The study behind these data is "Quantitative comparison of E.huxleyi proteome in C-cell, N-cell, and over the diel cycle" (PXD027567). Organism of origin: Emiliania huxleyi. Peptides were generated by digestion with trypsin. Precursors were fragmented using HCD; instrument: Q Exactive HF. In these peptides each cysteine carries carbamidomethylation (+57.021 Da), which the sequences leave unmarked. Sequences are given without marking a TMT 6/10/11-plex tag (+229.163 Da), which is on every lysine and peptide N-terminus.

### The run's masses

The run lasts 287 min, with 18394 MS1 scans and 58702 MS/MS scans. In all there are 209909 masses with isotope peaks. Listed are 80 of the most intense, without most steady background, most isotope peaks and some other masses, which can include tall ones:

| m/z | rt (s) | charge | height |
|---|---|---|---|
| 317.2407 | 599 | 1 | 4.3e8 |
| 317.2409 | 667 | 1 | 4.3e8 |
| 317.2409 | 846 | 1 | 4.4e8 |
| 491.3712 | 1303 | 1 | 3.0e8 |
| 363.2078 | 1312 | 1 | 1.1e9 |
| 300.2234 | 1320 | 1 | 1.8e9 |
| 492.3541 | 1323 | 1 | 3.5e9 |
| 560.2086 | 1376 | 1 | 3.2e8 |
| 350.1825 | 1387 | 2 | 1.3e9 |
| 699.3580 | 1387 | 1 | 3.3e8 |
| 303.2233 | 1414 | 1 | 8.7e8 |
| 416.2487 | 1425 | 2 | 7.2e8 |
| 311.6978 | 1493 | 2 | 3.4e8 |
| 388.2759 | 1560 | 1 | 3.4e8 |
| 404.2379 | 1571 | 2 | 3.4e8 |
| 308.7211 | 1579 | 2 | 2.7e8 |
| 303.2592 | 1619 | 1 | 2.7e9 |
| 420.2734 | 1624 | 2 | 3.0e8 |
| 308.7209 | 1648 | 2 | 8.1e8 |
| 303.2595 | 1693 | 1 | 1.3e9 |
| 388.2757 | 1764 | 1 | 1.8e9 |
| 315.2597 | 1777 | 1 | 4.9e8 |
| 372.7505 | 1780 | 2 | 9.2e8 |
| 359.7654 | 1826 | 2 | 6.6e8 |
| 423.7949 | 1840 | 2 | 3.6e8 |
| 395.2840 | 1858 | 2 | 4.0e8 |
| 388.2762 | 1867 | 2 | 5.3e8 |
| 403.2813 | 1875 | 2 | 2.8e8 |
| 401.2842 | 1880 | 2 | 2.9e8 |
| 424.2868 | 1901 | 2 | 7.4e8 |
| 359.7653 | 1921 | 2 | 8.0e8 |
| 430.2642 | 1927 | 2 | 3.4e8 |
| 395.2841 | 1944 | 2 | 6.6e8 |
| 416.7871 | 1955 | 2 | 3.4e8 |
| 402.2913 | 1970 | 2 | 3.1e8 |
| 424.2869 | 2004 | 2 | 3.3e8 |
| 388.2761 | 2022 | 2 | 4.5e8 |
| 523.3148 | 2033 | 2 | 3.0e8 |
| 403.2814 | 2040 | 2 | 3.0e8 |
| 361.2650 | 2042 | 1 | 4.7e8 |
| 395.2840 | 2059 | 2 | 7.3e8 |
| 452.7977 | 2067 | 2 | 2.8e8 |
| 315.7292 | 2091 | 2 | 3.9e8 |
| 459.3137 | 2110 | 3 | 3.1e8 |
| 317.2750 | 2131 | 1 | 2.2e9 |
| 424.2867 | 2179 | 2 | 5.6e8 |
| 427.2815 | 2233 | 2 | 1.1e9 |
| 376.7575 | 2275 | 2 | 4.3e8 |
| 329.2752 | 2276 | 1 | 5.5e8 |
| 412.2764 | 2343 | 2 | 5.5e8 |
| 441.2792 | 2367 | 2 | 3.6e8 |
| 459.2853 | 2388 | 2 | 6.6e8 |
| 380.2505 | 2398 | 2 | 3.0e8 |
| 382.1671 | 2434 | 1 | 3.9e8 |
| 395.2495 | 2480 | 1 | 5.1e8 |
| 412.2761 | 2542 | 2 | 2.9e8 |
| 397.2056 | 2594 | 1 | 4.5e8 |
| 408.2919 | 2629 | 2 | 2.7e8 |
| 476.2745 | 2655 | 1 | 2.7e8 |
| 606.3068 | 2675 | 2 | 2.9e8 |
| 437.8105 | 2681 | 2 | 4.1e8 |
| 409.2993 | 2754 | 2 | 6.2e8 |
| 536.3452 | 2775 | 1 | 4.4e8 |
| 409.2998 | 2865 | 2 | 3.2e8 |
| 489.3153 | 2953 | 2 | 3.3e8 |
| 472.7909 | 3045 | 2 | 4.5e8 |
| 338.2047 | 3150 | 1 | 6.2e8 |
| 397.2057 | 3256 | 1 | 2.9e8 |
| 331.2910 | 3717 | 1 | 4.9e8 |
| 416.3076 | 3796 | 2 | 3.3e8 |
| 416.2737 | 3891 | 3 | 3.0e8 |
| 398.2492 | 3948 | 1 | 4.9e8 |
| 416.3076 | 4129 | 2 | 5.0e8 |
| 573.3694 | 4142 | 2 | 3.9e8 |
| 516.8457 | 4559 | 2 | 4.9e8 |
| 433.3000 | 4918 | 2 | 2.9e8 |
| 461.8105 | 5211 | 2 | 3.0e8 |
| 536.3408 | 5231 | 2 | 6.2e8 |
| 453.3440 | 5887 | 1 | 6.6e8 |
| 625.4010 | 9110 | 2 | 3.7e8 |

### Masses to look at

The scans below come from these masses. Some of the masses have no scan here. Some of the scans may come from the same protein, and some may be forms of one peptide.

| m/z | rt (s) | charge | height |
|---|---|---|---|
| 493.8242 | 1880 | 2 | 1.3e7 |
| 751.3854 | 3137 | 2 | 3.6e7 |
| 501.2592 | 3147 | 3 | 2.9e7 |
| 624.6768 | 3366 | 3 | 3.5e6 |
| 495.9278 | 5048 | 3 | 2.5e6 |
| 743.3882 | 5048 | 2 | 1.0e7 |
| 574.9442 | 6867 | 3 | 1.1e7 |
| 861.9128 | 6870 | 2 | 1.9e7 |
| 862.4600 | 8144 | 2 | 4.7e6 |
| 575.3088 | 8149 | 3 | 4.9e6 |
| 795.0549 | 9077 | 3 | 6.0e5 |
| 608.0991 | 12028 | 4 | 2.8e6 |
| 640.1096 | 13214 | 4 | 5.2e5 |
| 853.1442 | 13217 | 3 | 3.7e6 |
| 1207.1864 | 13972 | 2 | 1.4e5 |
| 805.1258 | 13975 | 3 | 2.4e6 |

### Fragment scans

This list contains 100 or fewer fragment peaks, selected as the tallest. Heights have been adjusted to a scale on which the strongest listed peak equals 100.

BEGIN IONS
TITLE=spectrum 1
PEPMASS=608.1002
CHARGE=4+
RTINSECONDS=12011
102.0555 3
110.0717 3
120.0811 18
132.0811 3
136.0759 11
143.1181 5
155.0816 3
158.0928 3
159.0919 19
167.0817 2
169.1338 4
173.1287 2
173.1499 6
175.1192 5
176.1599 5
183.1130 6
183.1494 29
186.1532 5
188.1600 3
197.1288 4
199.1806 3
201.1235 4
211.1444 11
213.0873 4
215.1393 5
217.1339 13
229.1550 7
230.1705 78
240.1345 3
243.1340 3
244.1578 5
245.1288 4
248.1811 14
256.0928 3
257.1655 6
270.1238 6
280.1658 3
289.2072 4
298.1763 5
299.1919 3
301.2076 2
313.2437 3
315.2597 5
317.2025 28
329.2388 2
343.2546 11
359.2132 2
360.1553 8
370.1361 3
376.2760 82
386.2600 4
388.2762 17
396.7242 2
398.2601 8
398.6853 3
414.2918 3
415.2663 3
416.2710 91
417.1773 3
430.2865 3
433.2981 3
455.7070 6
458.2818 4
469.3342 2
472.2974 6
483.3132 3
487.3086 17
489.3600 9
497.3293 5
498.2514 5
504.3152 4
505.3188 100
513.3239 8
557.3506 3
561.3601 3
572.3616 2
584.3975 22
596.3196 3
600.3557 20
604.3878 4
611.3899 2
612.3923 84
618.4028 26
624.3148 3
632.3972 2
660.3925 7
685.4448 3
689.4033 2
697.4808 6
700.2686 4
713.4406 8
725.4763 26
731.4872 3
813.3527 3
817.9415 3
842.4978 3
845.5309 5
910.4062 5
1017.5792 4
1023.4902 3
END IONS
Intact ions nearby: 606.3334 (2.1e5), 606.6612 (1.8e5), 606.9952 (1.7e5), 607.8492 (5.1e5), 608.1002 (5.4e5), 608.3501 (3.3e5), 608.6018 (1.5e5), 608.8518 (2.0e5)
Interpreted peaks: y1 +K at 376.2760, y2 +E at 505.3188, y3 +I at 618.4028, y4 +L at 731.4872, y5 +N at 845.5309, y7 +GD at 1017.5792, b1 +S at 317.2025, b2 +V at 416.2710, b3 +P at 513.3239, b4 +V at 612.3923, b5 +L at 725.4763, y2-H2O at 487.3086, y2-H2O^2 at 244.1578, b2-H2O at 398.2601, a1 at 289.2072, a2 at 388.2762, a4 at 584.3975, a5 at 697.4808, int. VP-CO at 169.1338, int. LS-CO at 173.1287, int. LS-H2O at 183.1130, int. LP-CO at 183.1494, int. VP at 197.1288, int. LS at 201.1235, int. LP at 211.1444, int. IE-CO at 215.1393, int. IE at 243.1340, int. PLS-H2O at 280.1658, int. PLS at 298.1763, immonium E at 102.0555, immonium W at 159.0919, whole tag at 230.1705
Candidate sequences:
1. SVPVLPLSGWM[Oxidation]GDNLIEK 80%
2. SVPVLPLSGW[Oxidation]MGDNLIEK 5%

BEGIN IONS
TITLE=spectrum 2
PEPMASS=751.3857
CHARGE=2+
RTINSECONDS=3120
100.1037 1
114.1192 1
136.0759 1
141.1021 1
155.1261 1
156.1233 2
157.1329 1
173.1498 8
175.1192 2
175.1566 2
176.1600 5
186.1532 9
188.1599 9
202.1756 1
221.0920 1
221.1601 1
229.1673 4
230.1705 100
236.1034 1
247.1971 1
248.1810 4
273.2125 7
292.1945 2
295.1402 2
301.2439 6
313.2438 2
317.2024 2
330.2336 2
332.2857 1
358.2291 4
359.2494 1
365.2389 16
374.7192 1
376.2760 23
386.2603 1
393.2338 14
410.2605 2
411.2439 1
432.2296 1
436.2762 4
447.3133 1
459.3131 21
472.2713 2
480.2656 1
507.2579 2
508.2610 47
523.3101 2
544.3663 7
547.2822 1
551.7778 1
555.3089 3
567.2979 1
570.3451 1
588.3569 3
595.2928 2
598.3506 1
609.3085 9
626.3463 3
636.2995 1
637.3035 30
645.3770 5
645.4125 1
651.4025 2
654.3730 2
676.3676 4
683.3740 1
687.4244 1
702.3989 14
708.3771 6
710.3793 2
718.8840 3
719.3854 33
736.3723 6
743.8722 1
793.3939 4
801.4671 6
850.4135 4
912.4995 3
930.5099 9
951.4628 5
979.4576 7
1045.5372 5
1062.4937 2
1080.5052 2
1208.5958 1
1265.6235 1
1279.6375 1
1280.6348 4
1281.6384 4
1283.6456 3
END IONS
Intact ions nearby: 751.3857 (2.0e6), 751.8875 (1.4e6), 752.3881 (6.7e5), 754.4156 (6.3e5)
Interpreted peaks: y1 +K at 376.2760, y2 +M[Oxidation] at 523.3101, b1 +Y at 393.2338, b2 +D at 508.2610, b3 +E at 637.3035, b4 +V at 736.3723, b5 +G at 793.3939, b6 +G at 850.4135, b7 +E at 979.4576, y1-NH3 at 359.2494, y2-CH4SO at 459.3131, y3-CH4SO at 588.3569, y4-CH4SO at 645.3770, y5-CH4SO at 702.3989, y6-CH4SO at 801.4671, y7-CH4SO at 930.5099, y8-CH4SO at 1045.5372, b8-CH4SO at 1062.4937, a1 at 365.2389, a2 at 480.2656, a3 at 609.3085, a4 at 708.3771, a7 at 951.4628, prec-CH4SO^2 at 719.3854, immonium Y at 136.0759, whole tag at 230.1705
Candidate sequences:
1. YDEVGGEM[Oxidation]K 99%

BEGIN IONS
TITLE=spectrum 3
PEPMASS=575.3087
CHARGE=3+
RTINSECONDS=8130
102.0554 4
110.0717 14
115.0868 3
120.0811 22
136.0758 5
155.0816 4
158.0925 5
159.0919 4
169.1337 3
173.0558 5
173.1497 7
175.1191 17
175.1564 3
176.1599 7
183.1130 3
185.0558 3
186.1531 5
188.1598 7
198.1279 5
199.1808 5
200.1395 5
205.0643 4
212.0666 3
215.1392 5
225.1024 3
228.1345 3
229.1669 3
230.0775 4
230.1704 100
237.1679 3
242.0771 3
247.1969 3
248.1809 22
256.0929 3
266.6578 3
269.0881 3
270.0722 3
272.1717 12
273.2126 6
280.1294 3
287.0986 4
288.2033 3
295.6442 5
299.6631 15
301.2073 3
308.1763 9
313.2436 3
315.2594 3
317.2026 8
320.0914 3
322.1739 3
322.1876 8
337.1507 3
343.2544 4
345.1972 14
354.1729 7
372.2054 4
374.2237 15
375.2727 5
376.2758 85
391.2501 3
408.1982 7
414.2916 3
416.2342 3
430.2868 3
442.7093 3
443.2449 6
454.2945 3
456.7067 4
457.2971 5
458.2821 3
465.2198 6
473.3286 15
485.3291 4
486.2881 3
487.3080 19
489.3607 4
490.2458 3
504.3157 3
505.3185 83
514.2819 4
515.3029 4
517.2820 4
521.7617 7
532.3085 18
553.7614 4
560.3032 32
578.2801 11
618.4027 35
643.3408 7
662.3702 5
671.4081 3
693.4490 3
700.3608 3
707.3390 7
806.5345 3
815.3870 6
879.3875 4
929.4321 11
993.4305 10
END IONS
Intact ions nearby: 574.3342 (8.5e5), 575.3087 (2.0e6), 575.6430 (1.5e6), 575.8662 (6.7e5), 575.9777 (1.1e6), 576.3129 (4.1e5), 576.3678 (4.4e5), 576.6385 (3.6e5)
Interpreted peaks: y1 +K at 376.2758, y2 +E at 505.3185, y3 +I at 618.4027, b1 +S at 317.2026, b2 +G at 374.2237, b3 +W at 560.3032, b4 +M[Oxidation] at 707.3390, b6 +GD at 879.3875, b7 +N at 993.4305, y2-H2O at 487.3080, b4-CH4SO at 643.3408, b5-CH4SO at 700.3608, b6-CH4SO at 815.3870, b7-CH4SO at 929.4321, a3 at 532.3085, int. GDN at 287.0986, int. M[Oxidation]GD at 320.0914, immonium E at 102.0554, immonium W at 159.0919, whole tag at 230.1704
Candidate sequences:
1. SGWM[Oxidation]GDNLIEK 99%

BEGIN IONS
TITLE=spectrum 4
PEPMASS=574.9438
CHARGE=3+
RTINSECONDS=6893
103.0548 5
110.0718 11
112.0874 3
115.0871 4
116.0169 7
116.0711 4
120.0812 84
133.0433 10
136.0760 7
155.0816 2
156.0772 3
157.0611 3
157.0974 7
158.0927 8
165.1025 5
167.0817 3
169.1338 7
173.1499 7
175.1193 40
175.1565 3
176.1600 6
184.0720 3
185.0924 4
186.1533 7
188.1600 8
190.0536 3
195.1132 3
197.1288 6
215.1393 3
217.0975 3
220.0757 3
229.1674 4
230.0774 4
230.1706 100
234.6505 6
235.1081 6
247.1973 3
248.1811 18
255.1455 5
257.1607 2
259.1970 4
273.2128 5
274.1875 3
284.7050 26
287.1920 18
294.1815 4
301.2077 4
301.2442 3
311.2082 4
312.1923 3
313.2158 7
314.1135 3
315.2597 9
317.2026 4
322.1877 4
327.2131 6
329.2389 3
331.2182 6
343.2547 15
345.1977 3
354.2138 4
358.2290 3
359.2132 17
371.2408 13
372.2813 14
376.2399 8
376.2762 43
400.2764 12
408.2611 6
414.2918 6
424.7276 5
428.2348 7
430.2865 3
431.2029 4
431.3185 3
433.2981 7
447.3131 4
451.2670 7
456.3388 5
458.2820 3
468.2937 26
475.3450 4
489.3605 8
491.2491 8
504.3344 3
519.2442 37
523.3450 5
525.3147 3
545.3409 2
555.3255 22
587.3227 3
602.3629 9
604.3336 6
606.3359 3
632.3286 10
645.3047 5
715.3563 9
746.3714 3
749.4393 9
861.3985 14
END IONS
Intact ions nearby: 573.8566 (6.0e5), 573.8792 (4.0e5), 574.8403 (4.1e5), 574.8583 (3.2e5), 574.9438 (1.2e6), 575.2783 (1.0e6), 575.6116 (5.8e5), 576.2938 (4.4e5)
Interpreted peaks: y1 +R at 175.1193, y2 +V at 274.1875, y3 +P at 371.2408, y4 +P at 468.2937, y4^2 at 234.6505, y5 +S at 555.3255, y6 +C at 715.3563, b1 +E at 359.2132, b2 +C at 519.2442, b3 +L at 632.3286, b4 +N at 746.3714, b5 +D at 861.3985, y1-NH3 at 158.0927, y2-NH3 at 257.1607, y3-NH3 at 354.2138, y4-NH3 at 451.2670, a1 at 331.2182, a2 at 491.2491, a3 at 604.3336, int. PPV at 294.1815, immonium R-NH3 at 112.0874, immonium F at 120.0812, immonium C(cam) at 133.0433, whole tag at 230.1706
Candidate sequences:
1. ECLNDFCSPPVR 99%

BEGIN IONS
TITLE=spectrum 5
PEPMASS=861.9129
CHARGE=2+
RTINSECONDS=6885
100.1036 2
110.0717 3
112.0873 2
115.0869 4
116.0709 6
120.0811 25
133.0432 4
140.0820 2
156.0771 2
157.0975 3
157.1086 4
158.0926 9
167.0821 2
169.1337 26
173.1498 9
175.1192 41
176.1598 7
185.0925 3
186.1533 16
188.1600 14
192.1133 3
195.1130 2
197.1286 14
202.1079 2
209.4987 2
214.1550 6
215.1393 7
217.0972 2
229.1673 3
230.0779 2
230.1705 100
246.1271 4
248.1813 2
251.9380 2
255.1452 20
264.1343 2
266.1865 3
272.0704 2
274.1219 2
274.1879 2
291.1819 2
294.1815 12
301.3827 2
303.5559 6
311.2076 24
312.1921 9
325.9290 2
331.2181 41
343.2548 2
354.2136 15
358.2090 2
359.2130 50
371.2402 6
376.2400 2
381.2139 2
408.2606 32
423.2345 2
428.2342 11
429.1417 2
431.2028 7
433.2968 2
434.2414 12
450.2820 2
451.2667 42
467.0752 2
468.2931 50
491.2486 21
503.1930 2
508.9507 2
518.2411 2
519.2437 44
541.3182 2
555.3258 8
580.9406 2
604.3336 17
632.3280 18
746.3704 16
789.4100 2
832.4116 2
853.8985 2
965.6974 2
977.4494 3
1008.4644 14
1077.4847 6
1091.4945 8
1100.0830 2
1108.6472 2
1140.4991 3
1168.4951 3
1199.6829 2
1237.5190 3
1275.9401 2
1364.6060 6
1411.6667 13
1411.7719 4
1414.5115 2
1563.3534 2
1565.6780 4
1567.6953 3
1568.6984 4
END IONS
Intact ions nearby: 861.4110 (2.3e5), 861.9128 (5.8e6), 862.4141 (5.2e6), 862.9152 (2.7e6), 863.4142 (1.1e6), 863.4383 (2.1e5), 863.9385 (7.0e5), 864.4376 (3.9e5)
Same neutral mass as scan 4, in a different charge state and at about the same time. Shared peaks include scan 4's b2, b3, b4, y1, y2, y3, y4 and y5.
Interpreted peaks: y1 +R at 175.1192, y2 +V at 274.1879, y3 +P at 371.2402, y4 +P at 468.2931, y5 +S at 555.3258, y8 +DFC at 977.4494, y9 +N at 1091.4945, y11 +CL at 1364.6060, b1 +E at 359.2130, b2 +C at 519.2437, b3 +L at 632.3280, b4 +N at 746.3704, b6 +DF at 1008.4644, b7 +C at 1168.4951, y1-H2O at 157.1086, y1-NH3 at 158.0926, y3-NH3 at 354.2136, y4-H2O at 450.2820, y4-NH3 at 451.2667, b8-H2O at 1237.5190, a1 at 331.2181, a2 at 491.2486, a3 at 604.3336, a7 at 1140.4991, int. SP-CO at 157.0975, int. SP-H2O at 167.0821, int. PV-CO at 169.1337, int. SP at 185.0925, int. PP at 195.1130, int. PV at 197.1286, int. ND at 230.0779, int. CL-CO at 246.1271, int. CL at 274.1219, int. PPV at 294.1815, int. SPPV at 381.2139, int. CLND at 503.1930, immonium R-NH3 at 112.0873, immonium F at 120.0811, immonium C(cam) at 133.0432, whole tag at 230.1705
Candidate sequences:
1. ECLNDFCSPPVR 99%

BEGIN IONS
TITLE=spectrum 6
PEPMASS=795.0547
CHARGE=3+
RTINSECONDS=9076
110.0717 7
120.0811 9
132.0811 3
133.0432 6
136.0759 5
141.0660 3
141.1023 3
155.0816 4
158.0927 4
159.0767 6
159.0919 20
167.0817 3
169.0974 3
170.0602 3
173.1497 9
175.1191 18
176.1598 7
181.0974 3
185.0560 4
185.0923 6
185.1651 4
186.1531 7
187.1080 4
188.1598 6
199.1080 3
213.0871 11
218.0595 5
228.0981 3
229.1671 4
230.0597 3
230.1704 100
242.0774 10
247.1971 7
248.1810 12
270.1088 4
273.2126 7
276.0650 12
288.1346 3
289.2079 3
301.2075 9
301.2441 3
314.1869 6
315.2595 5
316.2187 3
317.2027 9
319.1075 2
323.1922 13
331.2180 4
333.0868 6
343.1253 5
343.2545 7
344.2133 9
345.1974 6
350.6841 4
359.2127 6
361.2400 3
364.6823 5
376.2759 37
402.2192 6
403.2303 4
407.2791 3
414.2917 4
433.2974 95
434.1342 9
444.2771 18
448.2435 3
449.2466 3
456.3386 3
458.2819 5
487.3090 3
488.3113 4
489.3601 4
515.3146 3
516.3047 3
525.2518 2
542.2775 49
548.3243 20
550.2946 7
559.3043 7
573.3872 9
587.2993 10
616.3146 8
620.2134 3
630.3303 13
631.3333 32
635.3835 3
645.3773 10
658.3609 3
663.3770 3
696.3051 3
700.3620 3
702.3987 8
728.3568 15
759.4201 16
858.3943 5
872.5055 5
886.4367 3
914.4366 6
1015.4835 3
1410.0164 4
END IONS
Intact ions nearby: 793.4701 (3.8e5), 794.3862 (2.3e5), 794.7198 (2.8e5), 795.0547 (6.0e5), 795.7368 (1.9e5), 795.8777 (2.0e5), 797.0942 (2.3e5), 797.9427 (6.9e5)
Interpreted peaks: y1 +K at 376.2759, y2 +G at 433.2974, y3 +D at 548.3243, y4 +P at 645.3773, y4^2 at 323.1922, y5 +G at 702.3987, y6 +G at 759.4201, y7 +I at 872.5055, b1 +N at 344.2133, y4-H2O^2 at 314.1869, b3-CH4SO at 542.2775, b4-CH4SO at 728.3568, b5-CH4SO at 914.4366, b6-CH4SO at 1015.4835, a1 at 316.2187, int. GPD at 270.1088, int. TGC at 319.1075, int. GCD at 333.0868, int. TGCD at 434.1342, immonium C(cam) at 133.0432, immonium W at 159.0919, whole tag at 230.1704
Candidate sequences:
1. NM[Oxidation]DWWTGCDVIGGPDGK as its M+1 isotope 80%

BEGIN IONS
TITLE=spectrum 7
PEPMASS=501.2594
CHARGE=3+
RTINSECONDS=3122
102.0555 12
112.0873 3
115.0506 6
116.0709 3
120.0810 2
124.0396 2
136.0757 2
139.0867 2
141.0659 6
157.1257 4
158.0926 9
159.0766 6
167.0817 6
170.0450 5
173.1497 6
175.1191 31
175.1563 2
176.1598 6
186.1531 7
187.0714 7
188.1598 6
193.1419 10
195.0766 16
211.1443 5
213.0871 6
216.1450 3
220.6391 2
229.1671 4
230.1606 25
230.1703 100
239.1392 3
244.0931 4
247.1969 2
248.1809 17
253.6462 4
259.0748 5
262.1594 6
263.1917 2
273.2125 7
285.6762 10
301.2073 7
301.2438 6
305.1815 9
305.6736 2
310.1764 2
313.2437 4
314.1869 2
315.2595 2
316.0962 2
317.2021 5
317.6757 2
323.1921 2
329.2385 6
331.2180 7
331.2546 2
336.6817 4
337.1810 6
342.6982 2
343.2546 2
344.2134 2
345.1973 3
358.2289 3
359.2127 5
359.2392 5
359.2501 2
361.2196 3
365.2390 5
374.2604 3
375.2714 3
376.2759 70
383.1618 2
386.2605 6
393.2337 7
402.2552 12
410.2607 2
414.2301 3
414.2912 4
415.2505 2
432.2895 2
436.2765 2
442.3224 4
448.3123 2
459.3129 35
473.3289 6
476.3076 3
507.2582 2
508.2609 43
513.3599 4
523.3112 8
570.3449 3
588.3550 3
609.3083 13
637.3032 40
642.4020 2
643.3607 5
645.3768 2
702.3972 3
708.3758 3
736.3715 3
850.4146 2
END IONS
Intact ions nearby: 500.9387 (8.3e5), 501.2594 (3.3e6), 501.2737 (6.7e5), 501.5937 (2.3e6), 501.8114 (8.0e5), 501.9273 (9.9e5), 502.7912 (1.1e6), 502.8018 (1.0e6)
Same neutral mass as scan 2, at another charge and at about the same time. The peaks in common include that scan's b1, b2, b3, b4, b6, y1 and y2.
Interpreted peaks: y1 +K at 376.2759, y2 +M[Oxidation] at 523.3112, y2^2 at 262.1594, b1 +Y at 393.2337, b2 +D at 508.2609, b3 +E at 637.3032, b4 +V at 736.3715, b6 +GG at 850.4146, y1-NH3 at 359.2501, y2-CH4SO at 459.3129, y2-CH4SO^2 at 230.1606, y2-NH3^2 at 253.6462, y3-CH4SO at 588.3550, y3-H2O^2 at 317.6757, y4-CH4SO at 645.3768, y5-CH4SO at 702.3972, a1 at 365.2390, a3 at 609.3083, a4 at 708.3758, int. GGE at 244.0931, immonium E at 102.0555, immonium Y at 136.0757, whole tag at 230.1703
Candidate sequences:
1. YDEVGGEM[Oxidation]K 99%

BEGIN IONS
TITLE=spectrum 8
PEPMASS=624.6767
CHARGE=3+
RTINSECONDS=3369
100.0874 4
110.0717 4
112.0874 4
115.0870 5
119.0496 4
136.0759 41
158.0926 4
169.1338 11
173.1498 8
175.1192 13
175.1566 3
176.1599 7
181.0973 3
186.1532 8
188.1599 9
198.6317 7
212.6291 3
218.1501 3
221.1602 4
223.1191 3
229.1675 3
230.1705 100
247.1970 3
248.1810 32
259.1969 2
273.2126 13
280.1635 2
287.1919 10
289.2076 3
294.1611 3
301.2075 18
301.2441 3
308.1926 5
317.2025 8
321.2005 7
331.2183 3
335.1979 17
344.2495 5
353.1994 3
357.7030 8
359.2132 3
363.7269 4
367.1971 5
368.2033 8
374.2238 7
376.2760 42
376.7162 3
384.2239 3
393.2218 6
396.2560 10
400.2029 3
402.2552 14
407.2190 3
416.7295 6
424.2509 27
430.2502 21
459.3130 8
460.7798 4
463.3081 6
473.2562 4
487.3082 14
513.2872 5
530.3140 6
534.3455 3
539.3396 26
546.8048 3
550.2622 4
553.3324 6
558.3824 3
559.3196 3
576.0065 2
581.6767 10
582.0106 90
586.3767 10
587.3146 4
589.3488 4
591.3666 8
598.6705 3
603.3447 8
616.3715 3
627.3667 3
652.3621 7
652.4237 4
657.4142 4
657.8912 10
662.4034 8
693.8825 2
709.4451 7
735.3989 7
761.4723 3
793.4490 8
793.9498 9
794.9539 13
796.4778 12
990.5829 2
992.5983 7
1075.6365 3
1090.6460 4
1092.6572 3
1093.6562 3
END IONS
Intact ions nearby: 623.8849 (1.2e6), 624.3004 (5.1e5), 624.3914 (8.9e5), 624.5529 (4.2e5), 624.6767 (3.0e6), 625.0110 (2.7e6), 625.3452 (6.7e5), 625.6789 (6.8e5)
Interpreted peaks: y1 +K at 376.2760, y2 +Y at 539.3396, y3 +I at 652.4237, y4 +G at 709.4451, y5 +S at 796.4778, y7 +PV at 992.5983, b1 +A at 301.2075, b2 +E at 430.2502, b4^2 +M[Oxidation]R at 367.1971, y8-CH4SO at 1075.6365, b3-CH4SO at 513.2872, a1 at 273.2126, a2 at 402.2552, prec-CH4SO^3 at 603.3447, immonium R-NH3 at 112.0874, immonium Y at 136.0759, whole tag at 230.1705
Candidate sequences:
1. AEM[Oxidation]RM[Oxidation]PVSGIYK 99%

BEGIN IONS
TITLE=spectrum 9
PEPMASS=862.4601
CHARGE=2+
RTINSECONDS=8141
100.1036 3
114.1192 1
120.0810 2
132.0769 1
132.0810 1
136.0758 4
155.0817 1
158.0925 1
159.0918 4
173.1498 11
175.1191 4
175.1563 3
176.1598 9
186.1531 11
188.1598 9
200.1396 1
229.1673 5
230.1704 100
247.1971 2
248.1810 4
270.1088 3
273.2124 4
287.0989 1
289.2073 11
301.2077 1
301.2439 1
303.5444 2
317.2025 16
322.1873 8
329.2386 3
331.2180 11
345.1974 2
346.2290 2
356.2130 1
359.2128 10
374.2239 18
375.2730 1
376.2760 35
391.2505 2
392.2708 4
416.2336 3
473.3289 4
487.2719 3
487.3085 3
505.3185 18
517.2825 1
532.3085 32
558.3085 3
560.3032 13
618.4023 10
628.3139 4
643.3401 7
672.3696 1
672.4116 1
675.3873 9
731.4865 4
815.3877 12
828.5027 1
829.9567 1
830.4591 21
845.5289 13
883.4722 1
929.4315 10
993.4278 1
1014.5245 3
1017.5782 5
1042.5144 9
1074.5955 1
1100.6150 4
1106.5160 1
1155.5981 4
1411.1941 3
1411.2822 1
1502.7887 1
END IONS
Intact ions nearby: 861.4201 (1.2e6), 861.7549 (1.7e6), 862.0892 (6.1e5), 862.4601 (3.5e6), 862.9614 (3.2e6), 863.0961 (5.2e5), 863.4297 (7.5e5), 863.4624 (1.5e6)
Same neutral mass as scan 3, in a different charge state and at about the same time. Recurring here: that scan's b1, b2, b3, b7, y1, y2 and y3.
Interpreted peaks: y1 +K at 376.2760, y2 +E at 505.3185, y3 +I at 618.4023, y4 +L at 731.4865, y5 +N at 845.5289, y7 +GD at 1017.5782, b1 +S at 317.2025, b2 +G at 374.2239, b3 +W at 560.3032, b7 at 993.4278, b8 +L at 1106.5160, y2-H2O at 487.3085, y5-NH3 at 828.5027, y8-CH4SO at 1100.6150, b2-H2O at 356.2130, b4-CH4SO at 643.3401, b6-CH4SO at 815.3877, b7-CH4SO at 929.4315, b8-CH4SO at 1042.5144, b9-CH4SO at 1155.5981, a1 at 289.2073, a2 at 346.2290, a3 at 532.3085, prec-CH4SO^2 at 830.4591, int. GDN at 287.0989, immonium W at 159.0918, whole tag at 230.1704
Candidate sequences:
1. SGWM[Oxidation]GDNLIEK 99%

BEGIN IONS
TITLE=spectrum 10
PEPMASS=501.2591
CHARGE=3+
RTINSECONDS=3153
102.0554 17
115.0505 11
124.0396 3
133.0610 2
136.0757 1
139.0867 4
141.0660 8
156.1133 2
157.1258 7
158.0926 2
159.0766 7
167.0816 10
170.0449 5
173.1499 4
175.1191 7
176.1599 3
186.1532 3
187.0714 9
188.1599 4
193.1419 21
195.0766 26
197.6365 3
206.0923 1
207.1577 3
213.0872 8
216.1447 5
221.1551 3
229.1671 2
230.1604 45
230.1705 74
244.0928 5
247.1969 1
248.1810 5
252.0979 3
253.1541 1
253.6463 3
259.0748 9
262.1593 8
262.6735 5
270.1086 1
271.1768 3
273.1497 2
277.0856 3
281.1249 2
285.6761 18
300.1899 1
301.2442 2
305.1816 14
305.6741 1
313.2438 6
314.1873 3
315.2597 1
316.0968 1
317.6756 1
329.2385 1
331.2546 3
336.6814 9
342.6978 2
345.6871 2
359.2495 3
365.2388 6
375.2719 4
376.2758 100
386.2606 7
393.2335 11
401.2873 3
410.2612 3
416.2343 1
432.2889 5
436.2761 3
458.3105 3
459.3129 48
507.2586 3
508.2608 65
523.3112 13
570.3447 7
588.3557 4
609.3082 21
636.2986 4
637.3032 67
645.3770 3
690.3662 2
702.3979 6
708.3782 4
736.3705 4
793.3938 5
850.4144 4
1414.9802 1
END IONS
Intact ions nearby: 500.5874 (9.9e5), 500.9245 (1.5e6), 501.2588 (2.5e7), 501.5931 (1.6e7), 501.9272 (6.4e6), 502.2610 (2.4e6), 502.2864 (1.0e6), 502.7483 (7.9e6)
The same precursor as scan 7. Shared peaks include that scan's b1, b2, b3, b4, b6, y1, y2 and y2^2.
Interpreted peaks: y1 +K at 376.2758, y2 +M[Oxidation] at 523.3112, y2^2 at 262.1593, b1 +Y at 393.2335, b2 +D at 508.2608, b3 +E at 637.3032, b4 +V at 736.3705, b5 +G at 793.3938, b6 +G at 850.4144, y1-NH3 at 359.2495, y2-CH4SO at 459.3129, y2-CH4SO^2 at 230.1604, y2-NH3^2 at 253.6463, y3-CH4SO at 588.3557, y3-H2O^2 at 317.6756, y4-CH4SO at 645.3770, y5-CH4SO at 702.3979, a1 at 365.2388, a3 at 609.3082, a4 at 708.3782, int. GGE at 244.0928, immonium E at 102.0554, immonium Y at 136.0757, whole tag at 230.1705
Candidate sequences:
1. YDEVGGEM[Oxidation]K 99%

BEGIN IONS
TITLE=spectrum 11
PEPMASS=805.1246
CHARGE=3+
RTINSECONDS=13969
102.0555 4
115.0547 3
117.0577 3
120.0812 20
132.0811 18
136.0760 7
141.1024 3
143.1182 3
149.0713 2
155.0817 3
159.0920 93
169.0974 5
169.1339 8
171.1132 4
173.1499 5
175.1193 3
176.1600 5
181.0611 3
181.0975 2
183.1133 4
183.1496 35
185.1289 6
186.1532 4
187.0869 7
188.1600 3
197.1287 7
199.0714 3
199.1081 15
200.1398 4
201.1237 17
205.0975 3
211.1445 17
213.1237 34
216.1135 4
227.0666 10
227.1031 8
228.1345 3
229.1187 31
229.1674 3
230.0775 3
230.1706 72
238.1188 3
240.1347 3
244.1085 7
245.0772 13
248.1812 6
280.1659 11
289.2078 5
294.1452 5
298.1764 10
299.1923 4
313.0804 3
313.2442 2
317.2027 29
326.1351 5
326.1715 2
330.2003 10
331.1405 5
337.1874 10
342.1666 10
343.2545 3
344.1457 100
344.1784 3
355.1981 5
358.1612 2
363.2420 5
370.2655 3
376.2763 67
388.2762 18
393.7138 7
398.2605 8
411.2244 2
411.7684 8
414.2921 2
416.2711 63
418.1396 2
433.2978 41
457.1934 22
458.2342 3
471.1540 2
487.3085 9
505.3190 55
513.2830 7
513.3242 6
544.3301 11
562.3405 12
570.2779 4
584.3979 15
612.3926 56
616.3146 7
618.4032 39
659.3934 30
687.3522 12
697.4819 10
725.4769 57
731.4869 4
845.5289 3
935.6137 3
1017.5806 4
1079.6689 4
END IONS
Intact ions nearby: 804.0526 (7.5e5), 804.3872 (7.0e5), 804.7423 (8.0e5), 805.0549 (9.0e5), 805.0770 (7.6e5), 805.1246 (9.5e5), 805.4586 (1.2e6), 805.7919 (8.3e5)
Relative to scan 9, this peptide measures about 689.45 Da heavier. Shared peaks include scan 9's b1, y1, y2, y3, y4, y5 and y7.
Interpreted peaks: y1 +K at 376.2763, y2 +E at 505.3190, y3 +I at 618.4032, y4 +L at 731.4869, y5 +N at 845.5289, y7 +GD at 1017.5806, b1 +S at 317.2027, b2 +V at 416.2711, b3 +P at 513.3242, b4 +V at 612.3926, b5 +L at 725.4769, b7 +PL at 935.6137, b9 +SG at 1079.6689, y2-H2O at 487.3085, y10-H2O^2 at 687.3522, b2-H2O at 398.2605, a1 at 289.2078, a2 at 388.2762, a4 at 584.3979, a5 at 697.4819, int. PLS-H2O at 280.1659, int. PLS at 298.1764, int. SGW at 331.1405, int. PLSG at 355.1981, int. MGDN at 418.1396, immonium E at 102.0555, immonium W at 159.0920, whole tag at 230.1706
Candidate sequences:
1. SVPVLPLSGWMGDNLIEK 99%

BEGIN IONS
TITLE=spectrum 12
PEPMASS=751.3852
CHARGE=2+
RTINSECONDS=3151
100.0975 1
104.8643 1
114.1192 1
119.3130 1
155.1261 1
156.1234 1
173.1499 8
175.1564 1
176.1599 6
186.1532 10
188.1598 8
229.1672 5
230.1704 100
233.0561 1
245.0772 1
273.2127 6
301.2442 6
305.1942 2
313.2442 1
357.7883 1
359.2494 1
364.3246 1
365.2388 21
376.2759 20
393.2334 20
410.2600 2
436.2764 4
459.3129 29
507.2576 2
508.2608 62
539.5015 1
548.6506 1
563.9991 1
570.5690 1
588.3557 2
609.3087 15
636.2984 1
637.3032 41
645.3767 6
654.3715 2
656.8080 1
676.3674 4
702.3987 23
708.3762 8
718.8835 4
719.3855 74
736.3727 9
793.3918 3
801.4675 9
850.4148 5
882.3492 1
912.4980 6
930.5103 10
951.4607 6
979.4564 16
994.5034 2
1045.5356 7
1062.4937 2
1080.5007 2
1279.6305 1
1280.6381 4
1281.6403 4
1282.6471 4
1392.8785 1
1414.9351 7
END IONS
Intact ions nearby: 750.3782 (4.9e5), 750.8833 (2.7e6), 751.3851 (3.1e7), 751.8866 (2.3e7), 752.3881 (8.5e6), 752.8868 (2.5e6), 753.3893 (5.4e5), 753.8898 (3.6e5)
Same neutral mass as scan 10, in a different charge state and at about the same time. Shared peaks include that scan's b1, b2, b3, b4, b5, b6 and y1.
Interpreted peaks: y1 +K at 376.2759, y7 at 994.5034, b1 +Y at 393.2334, b2 +D at 508.2608, b3 +E at 637.3032, b4 +V at 736.3727, b5 +G at 793.3918, b6 +G at 850.4148, b7 +E at 979.4564, y1-NH3 at 359.2494, y2-CH4SO at 459.3129, y3-CH4SO at 588.3557, y4-CH4SO at 645.3767, y5-CH4SO at 702.3987, y6-CH4SO at 801.4675, y7-CH4SO at 930.5103, y8-CH4SO at 1045.5356, b8-CH4SO at 1062.4937, a1 at 365.2388, a3 at 609.3087, a4 at 708.3762, a7 at 951.4607, prec-CH4SO^2 at 719.3855, whole tag at 230.1704
Candidate sequences:
1. YDEVGGEM[Oxidation]K 99%

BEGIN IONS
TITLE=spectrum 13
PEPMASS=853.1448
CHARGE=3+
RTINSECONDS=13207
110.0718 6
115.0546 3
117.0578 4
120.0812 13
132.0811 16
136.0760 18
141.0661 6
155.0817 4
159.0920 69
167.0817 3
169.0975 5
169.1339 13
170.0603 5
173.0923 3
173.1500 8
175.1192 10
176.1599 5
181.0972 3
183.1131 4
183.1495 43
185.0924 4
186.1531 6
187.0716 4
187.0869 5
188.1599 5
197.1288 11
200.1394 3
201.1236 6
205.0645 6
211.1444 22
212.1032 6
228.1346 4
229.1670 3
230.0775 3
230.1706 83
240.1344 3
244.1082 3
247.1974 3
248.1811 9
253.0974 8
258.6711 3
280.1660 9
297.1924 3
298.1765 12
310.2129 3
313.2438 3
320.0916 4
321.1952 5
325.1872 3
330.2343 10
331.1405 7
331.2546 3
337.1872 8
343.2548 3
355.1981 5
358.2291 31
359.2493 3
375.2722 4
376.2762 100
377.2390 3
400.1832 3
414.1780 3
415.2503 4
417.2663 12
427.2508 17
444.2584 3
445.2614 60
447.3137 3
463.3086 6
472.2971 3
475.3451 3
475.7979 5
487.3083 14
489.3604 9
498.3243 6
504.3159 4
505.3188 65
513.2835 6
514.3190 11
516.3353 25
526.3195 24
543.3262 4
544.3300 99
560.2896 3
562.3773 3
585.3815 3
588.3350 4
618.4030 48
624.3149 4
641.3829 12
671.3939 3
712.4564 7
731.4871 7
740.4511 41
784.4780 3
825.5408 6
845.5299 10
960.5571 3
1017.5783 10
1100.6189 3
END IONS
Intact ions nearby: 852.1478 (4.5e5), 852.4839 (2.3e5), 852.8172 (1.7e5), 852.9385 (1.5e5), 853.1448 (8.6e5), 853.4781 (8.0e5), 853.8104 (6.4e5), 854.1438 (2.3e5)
Relative to scan 9, this peptide measures about 833.51 Da heavier. Recurring here: that scan's y1, y2, y3, y4, y5 and y7.
Interpreted peaks: y1 +K at 376.2762, y2 +E at 505.3188, y3 +I at 618.4030, y4 +L at 731.4871, y5 +N at 845.5299, y6 +D at 960.5571, y7 +G at 1017.5783, b1 +Q at 358.2291, b2 +S at 445.2614, b3 +V at 544.3300, b4 +P at 641.3829, b5 +V at 740.4511, y1-NH3 at 359.2493, y2-H2O at 487.3083, y8-CH4SO at 1100.6189, b2-H2O at 427.2508, b3-H2O at 526.3195, a1 at 330.2343, a2 at 417.2663, a3 at 516.3353, a5 at 712.4564, int. VP-CO at 169.1339, int. LS-H2O at 183.1131, int. LP-CO at 183.1495, int. VP at 197.1288, int. NL-CO at 200.1394, int. LS at 201.1236, int. M[Oxidation]G at 205.0645, int. LP at 211.1444, int. NL at 228.1346, int. DN at 230.0775, int. GW at 244.1082, int. PLS-H2O at 280.1660, int. PLS at 298.1765, int. PVL at 310.2129, int. M[Oxidation]GD at 320.0916, int. SGW at 331.1405, int. PLSG at 355.1981, int. GDNL at 400.1832, immonium W at 159.0920, whole tag at 230.1706
Candidate sequences:
1. QSVPVLPLSGWM[Oxidation]GDNLIEK 95%

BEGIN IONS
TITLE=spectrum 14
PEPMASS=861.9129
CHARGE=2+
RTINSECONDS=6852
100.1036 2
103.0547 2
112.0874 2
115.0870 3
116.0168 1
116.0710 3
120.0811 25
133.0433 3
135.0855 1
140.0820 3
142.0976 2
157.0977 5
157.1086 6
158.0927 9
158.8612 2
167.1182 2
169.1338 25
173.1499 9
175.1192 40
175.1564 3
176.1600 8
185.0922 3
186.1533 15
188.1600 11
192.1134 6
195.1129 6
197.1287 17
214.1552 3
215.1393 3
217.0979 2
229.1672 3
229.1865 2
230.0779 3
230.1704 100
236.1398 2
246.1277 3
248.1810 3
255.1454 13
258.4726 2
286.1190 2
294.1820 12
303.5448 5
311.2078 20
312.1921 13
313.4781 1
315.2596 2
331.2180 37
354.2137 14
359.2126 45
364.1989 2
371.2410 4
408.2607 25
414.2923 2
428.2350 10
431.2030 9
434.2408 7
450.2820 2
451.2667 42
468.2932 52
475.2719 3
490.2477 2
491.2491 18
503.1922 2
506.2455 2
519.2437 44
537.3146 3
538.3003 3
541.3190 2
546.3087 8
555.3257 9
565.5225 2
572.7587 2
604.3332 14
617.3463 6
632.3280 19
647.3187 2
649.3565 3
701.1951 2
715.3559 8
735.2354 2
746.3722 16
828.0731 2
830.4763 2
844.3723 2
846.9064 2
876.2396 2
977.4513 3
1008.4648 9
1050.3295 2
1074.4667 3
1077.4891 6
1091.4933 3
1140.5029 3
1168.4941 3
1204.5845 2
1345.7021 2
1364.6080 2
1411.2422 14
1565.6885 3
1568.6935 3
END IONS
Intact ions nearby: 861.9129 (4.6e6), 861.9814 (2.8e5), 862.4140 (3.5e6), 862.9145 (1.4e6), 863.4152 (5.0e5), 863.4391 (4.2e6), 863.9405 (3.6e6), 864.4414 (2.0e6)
The same precursor as scan 5. Recurring here: that scan's b7, y1, y3, y4, y5, y8, y9 and y11.
Interpreted peaks: y1 +R at 175.1192, y3 +PV at 371.2410, y4 +P at 468.2932, y5 +S at 555.3257, y6 +C at 715.3559, y8 +DF at 977.4513, y9 +N at 1091.4933, y10 +L at 1204.5845, y11 +C at 1364.6080, b1 +E at 359.2126, b2 +C at 519.2437, b3 +L at 632.3280, b4 +N at 746.3722, b6 +DF at 1008.4648, b7 +C at 1168.4941, y1-H2O at 157.1086, y1-NH3 at 158.0927, y3-NH3 at 354.2137, y4-H2O at 450.2820, y4-NH3 at 451.2667, y5-H2O at 537.3146, y5-NH3 at 538.3003, y9-NH3 at 1074.4667, b5-NH3 at 844.3723, a1 at 331.2180, a2 at 491.2491, a3 at 604.3332, a7 at 1140.5029, int. SP-CO at 157.0977, int. PP-CO at 167.1182, int. PV-CO at 169.1338, int. SP at 185.0922, int. PP at 195.1129, int. PV at 197.1287, int. ND at 230.0779, int. PPV at 294.1820, int. CLND at 503.1922, immonium R-NH3 at 112.0874, immonium F at 120.0811, immonium C(cam) at 133.0433, whole tag at 230.1704
Candidate sequences:
1. ECLNDFCSPPVR 99%

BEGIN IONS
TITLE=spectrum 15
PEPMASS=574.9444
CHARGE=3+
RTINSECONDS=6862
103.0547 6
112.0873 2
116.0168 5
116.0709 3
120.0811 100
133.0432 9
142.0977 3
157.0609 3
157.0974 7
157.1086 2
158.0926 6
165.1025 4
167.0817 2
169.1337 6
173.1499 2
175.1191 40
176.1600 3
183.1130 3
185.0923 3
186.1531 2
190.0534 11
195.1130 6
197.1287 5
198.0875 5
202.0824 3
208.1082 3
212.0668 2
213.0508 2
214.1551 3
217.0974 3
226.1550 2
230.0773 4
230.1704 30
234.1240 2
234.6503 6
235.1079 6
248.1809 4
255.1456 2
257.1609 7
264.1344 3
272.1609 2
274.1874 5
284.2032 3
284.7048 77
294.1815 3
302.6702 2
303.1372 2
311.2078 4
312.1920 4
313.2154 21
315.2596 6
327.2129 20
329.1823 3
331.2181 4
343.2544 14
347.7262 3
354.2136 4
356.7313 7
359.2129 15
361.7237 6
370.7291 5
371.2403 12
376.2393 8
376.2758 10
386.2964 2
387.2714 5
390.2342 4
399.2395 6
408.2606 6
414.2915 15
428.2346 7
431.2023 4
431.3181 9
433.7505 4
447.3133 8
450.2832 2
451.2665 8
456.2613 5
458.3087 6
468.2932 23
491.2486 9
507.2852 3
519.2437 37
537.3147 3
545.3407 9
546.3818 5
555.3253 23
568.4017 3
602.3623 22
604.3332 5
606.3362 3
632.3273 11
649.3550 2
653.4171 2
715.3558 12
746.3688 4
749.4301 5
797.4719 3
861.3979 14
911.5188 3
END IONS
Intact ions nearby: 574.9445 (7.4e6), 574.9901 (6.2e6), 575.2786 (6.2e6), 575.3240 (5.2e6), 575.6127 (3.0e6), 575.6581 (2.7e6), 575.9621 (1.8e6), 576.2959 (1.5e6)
Same neutral mass as scan 5, at another charge and at about the same time. The peaks in common include that scan's b2, b3, b4, y1, y2, y3, y4 and y5.
Interpreted peaks: y1 +R at 175.1191, y2 +V at 274.1874, y3 +P at 371.2403, y4 +P at 468.2932, y4^2 at 234.6503, y5 +S at 555.3253, y6 +C at 715.3558, b1 +E at 359.2129, b2 +C at 519.2437, b3 +L at 632.3273, b4 +N at 746.3688, b5 +D at 861.3979, y1-H2O at 157.1086, y1-NH3 at 158.0926, y2-NH3 at 257.1609, y3-NH3 at 354.2136, y4-H2O at 450.2832, y4-NH3 at 451.2665, y5-H2O at 537.3147, a1 at 331.2181, a2 at 491.2486, a3 at 604.3332, int. SP-CO at 157.0974, int. SP-H2O at 167.0817, int. PV-CO at 169.1337, int. SP at 185.0923, int. PP at 195.1130, int. PV at 197.1287, int. ND-CO at 202.0824, int. ND at 230.0773, int. PPV at 294.1815, immonium R-NH3 at 112.0873, immonium F at 120.0811, immonium C(cam) at 133.0432, whole tag at 230.1704
Candidate sequences:
1. ECLNDFCSPPVR 99%

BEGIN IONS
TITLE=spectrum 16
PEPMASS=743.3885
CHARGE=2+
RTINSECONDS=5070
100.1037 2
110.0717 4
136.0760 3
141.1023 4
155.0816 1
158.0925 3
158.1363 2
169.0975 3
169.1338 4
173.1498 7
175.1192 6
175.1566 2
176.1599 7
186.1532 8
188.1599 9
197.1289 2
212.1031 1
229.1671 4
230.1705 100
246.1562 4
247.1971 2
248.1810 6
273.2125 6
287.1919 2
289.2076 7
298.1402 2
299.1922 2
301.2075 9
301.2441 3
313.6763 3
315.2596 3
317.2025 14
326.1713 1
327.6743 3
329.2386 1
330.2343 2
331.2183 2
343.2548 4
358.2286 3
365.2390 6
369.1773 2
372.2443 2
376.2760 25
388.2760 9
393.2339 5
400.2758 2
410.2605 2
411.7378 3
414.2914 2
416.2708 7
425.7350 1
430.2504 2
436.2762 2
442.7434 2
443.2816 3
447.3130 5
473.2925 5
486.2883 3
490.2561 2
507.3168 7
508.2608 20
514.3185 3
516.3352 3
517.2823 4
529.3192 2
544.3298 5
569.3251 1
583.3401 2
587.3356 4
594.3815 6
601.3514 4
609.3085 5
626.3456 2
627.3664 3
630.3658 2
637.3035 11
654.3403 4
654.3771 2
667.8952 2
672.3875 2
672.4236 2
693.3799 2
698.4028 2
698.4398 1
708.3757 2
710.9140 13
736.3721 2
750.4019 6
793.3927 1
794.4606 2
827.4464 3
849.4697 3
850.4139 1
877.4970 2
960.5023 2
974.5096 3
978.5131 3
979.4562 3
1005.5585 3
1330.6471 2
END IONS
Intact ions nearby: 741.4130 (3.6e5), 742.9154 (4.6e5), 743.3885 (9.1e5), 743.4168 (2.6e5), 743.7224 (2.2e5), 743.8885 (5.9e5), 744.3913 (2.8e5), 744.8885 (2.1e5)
Relative to scan 10, the neutral mass is about 15.99 Da lighter. Recurring here: scan 10's b1, b2, b3, b4, b5, b6 and y1. Moved by the same mass: scan 10's y2 to 507.3168.
Interpreted peaks: y1 +K at 376.2760, y2 +M at 507.3168, y4 +GE at 693.3799, y5 +G at 750.4019, y6 +V at 849.4697, y7 +E at 978.5131, b1 +Y at 393.2339, b2 +D at 508.2608, b3 +E at 637.3035, b4 +V at 736.3721, b5 +G at 793.3927, b6 +G at 850.4139, b7 +E at 979.4562, y7-H2O at 960.5023, a1 at 365.2390, a3 at 609.3085, a4 at 708.3757, immonium Y at 136.0760, whole tag at 230.1705
Candidate sequences:
1. YDEVGGEMK 99%

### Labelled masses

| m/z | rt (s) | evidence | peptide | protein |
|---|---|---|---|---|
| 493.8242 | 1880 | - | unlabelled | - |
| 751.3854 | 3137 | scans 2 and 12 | YDEVGGEM[Oxidation]K | EFG1 |
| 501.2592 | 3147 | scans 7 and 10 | YDEVGGEM[Oxidation]K | EFG1 |
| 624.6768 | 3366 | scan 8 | AEM[Oxidation]RM[Oxidation]PVSGIYK | EFG1 |
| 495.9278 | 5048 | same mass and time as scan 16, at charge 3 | YDEVGGEMK | EFG1 |
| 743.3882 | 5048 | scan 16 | YDEVGGEMK | EFG1 |
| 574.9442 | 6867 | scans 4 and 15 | ECLNDFCSPPVR | EFG1 |
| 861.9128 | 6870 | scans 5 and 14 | ECLNDFCSPPVR | EFG1 |
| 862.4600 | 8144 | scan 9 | SGWM[Oxidation]GDNLIEK | EFG1 |
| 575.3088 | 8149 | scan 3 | SGWM[Oxidation]GDNLIEK | EFG1 |
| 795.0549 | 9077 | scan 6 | NM[Oxidation]DWWTGCDVIGGPDGK as its M+1 isotope (uncertain) | EFG1, if the peptide is right |
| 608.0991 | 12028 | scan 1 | SVPVLPLSGWM[Oxidation]GDNLIEK (site uncertain) | EFG1 |
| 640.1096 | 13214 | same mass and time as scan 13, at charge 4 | QSVPVLPLSGWM[Oxidation]GDNLIEK | EFG1 |
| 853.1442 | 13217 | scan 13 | QSVPVLPLSGWM[Oxidation]GDNLIEK | EFG1 |
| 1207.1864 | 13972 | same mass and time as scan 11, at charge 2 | SVPVLPLSGWMGDNLIEK | EFG1 |
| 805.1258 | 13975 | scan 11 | SVPVLPLSGWMGDNLIEK | EFG1 |

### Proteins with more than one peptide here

- Scans 1, 2, 3, 4, 5, 7, 8, 9, 10, 11, 12, 13, 14, 15 and 16: 6 peptides of Putative EF-1 alpha/Tu like protein (EFG1, R1FPY6). These scans cover residues 174-182, 197-215, 244-255 and 259-270 of its 477 residues. Scan 6 may belong here too.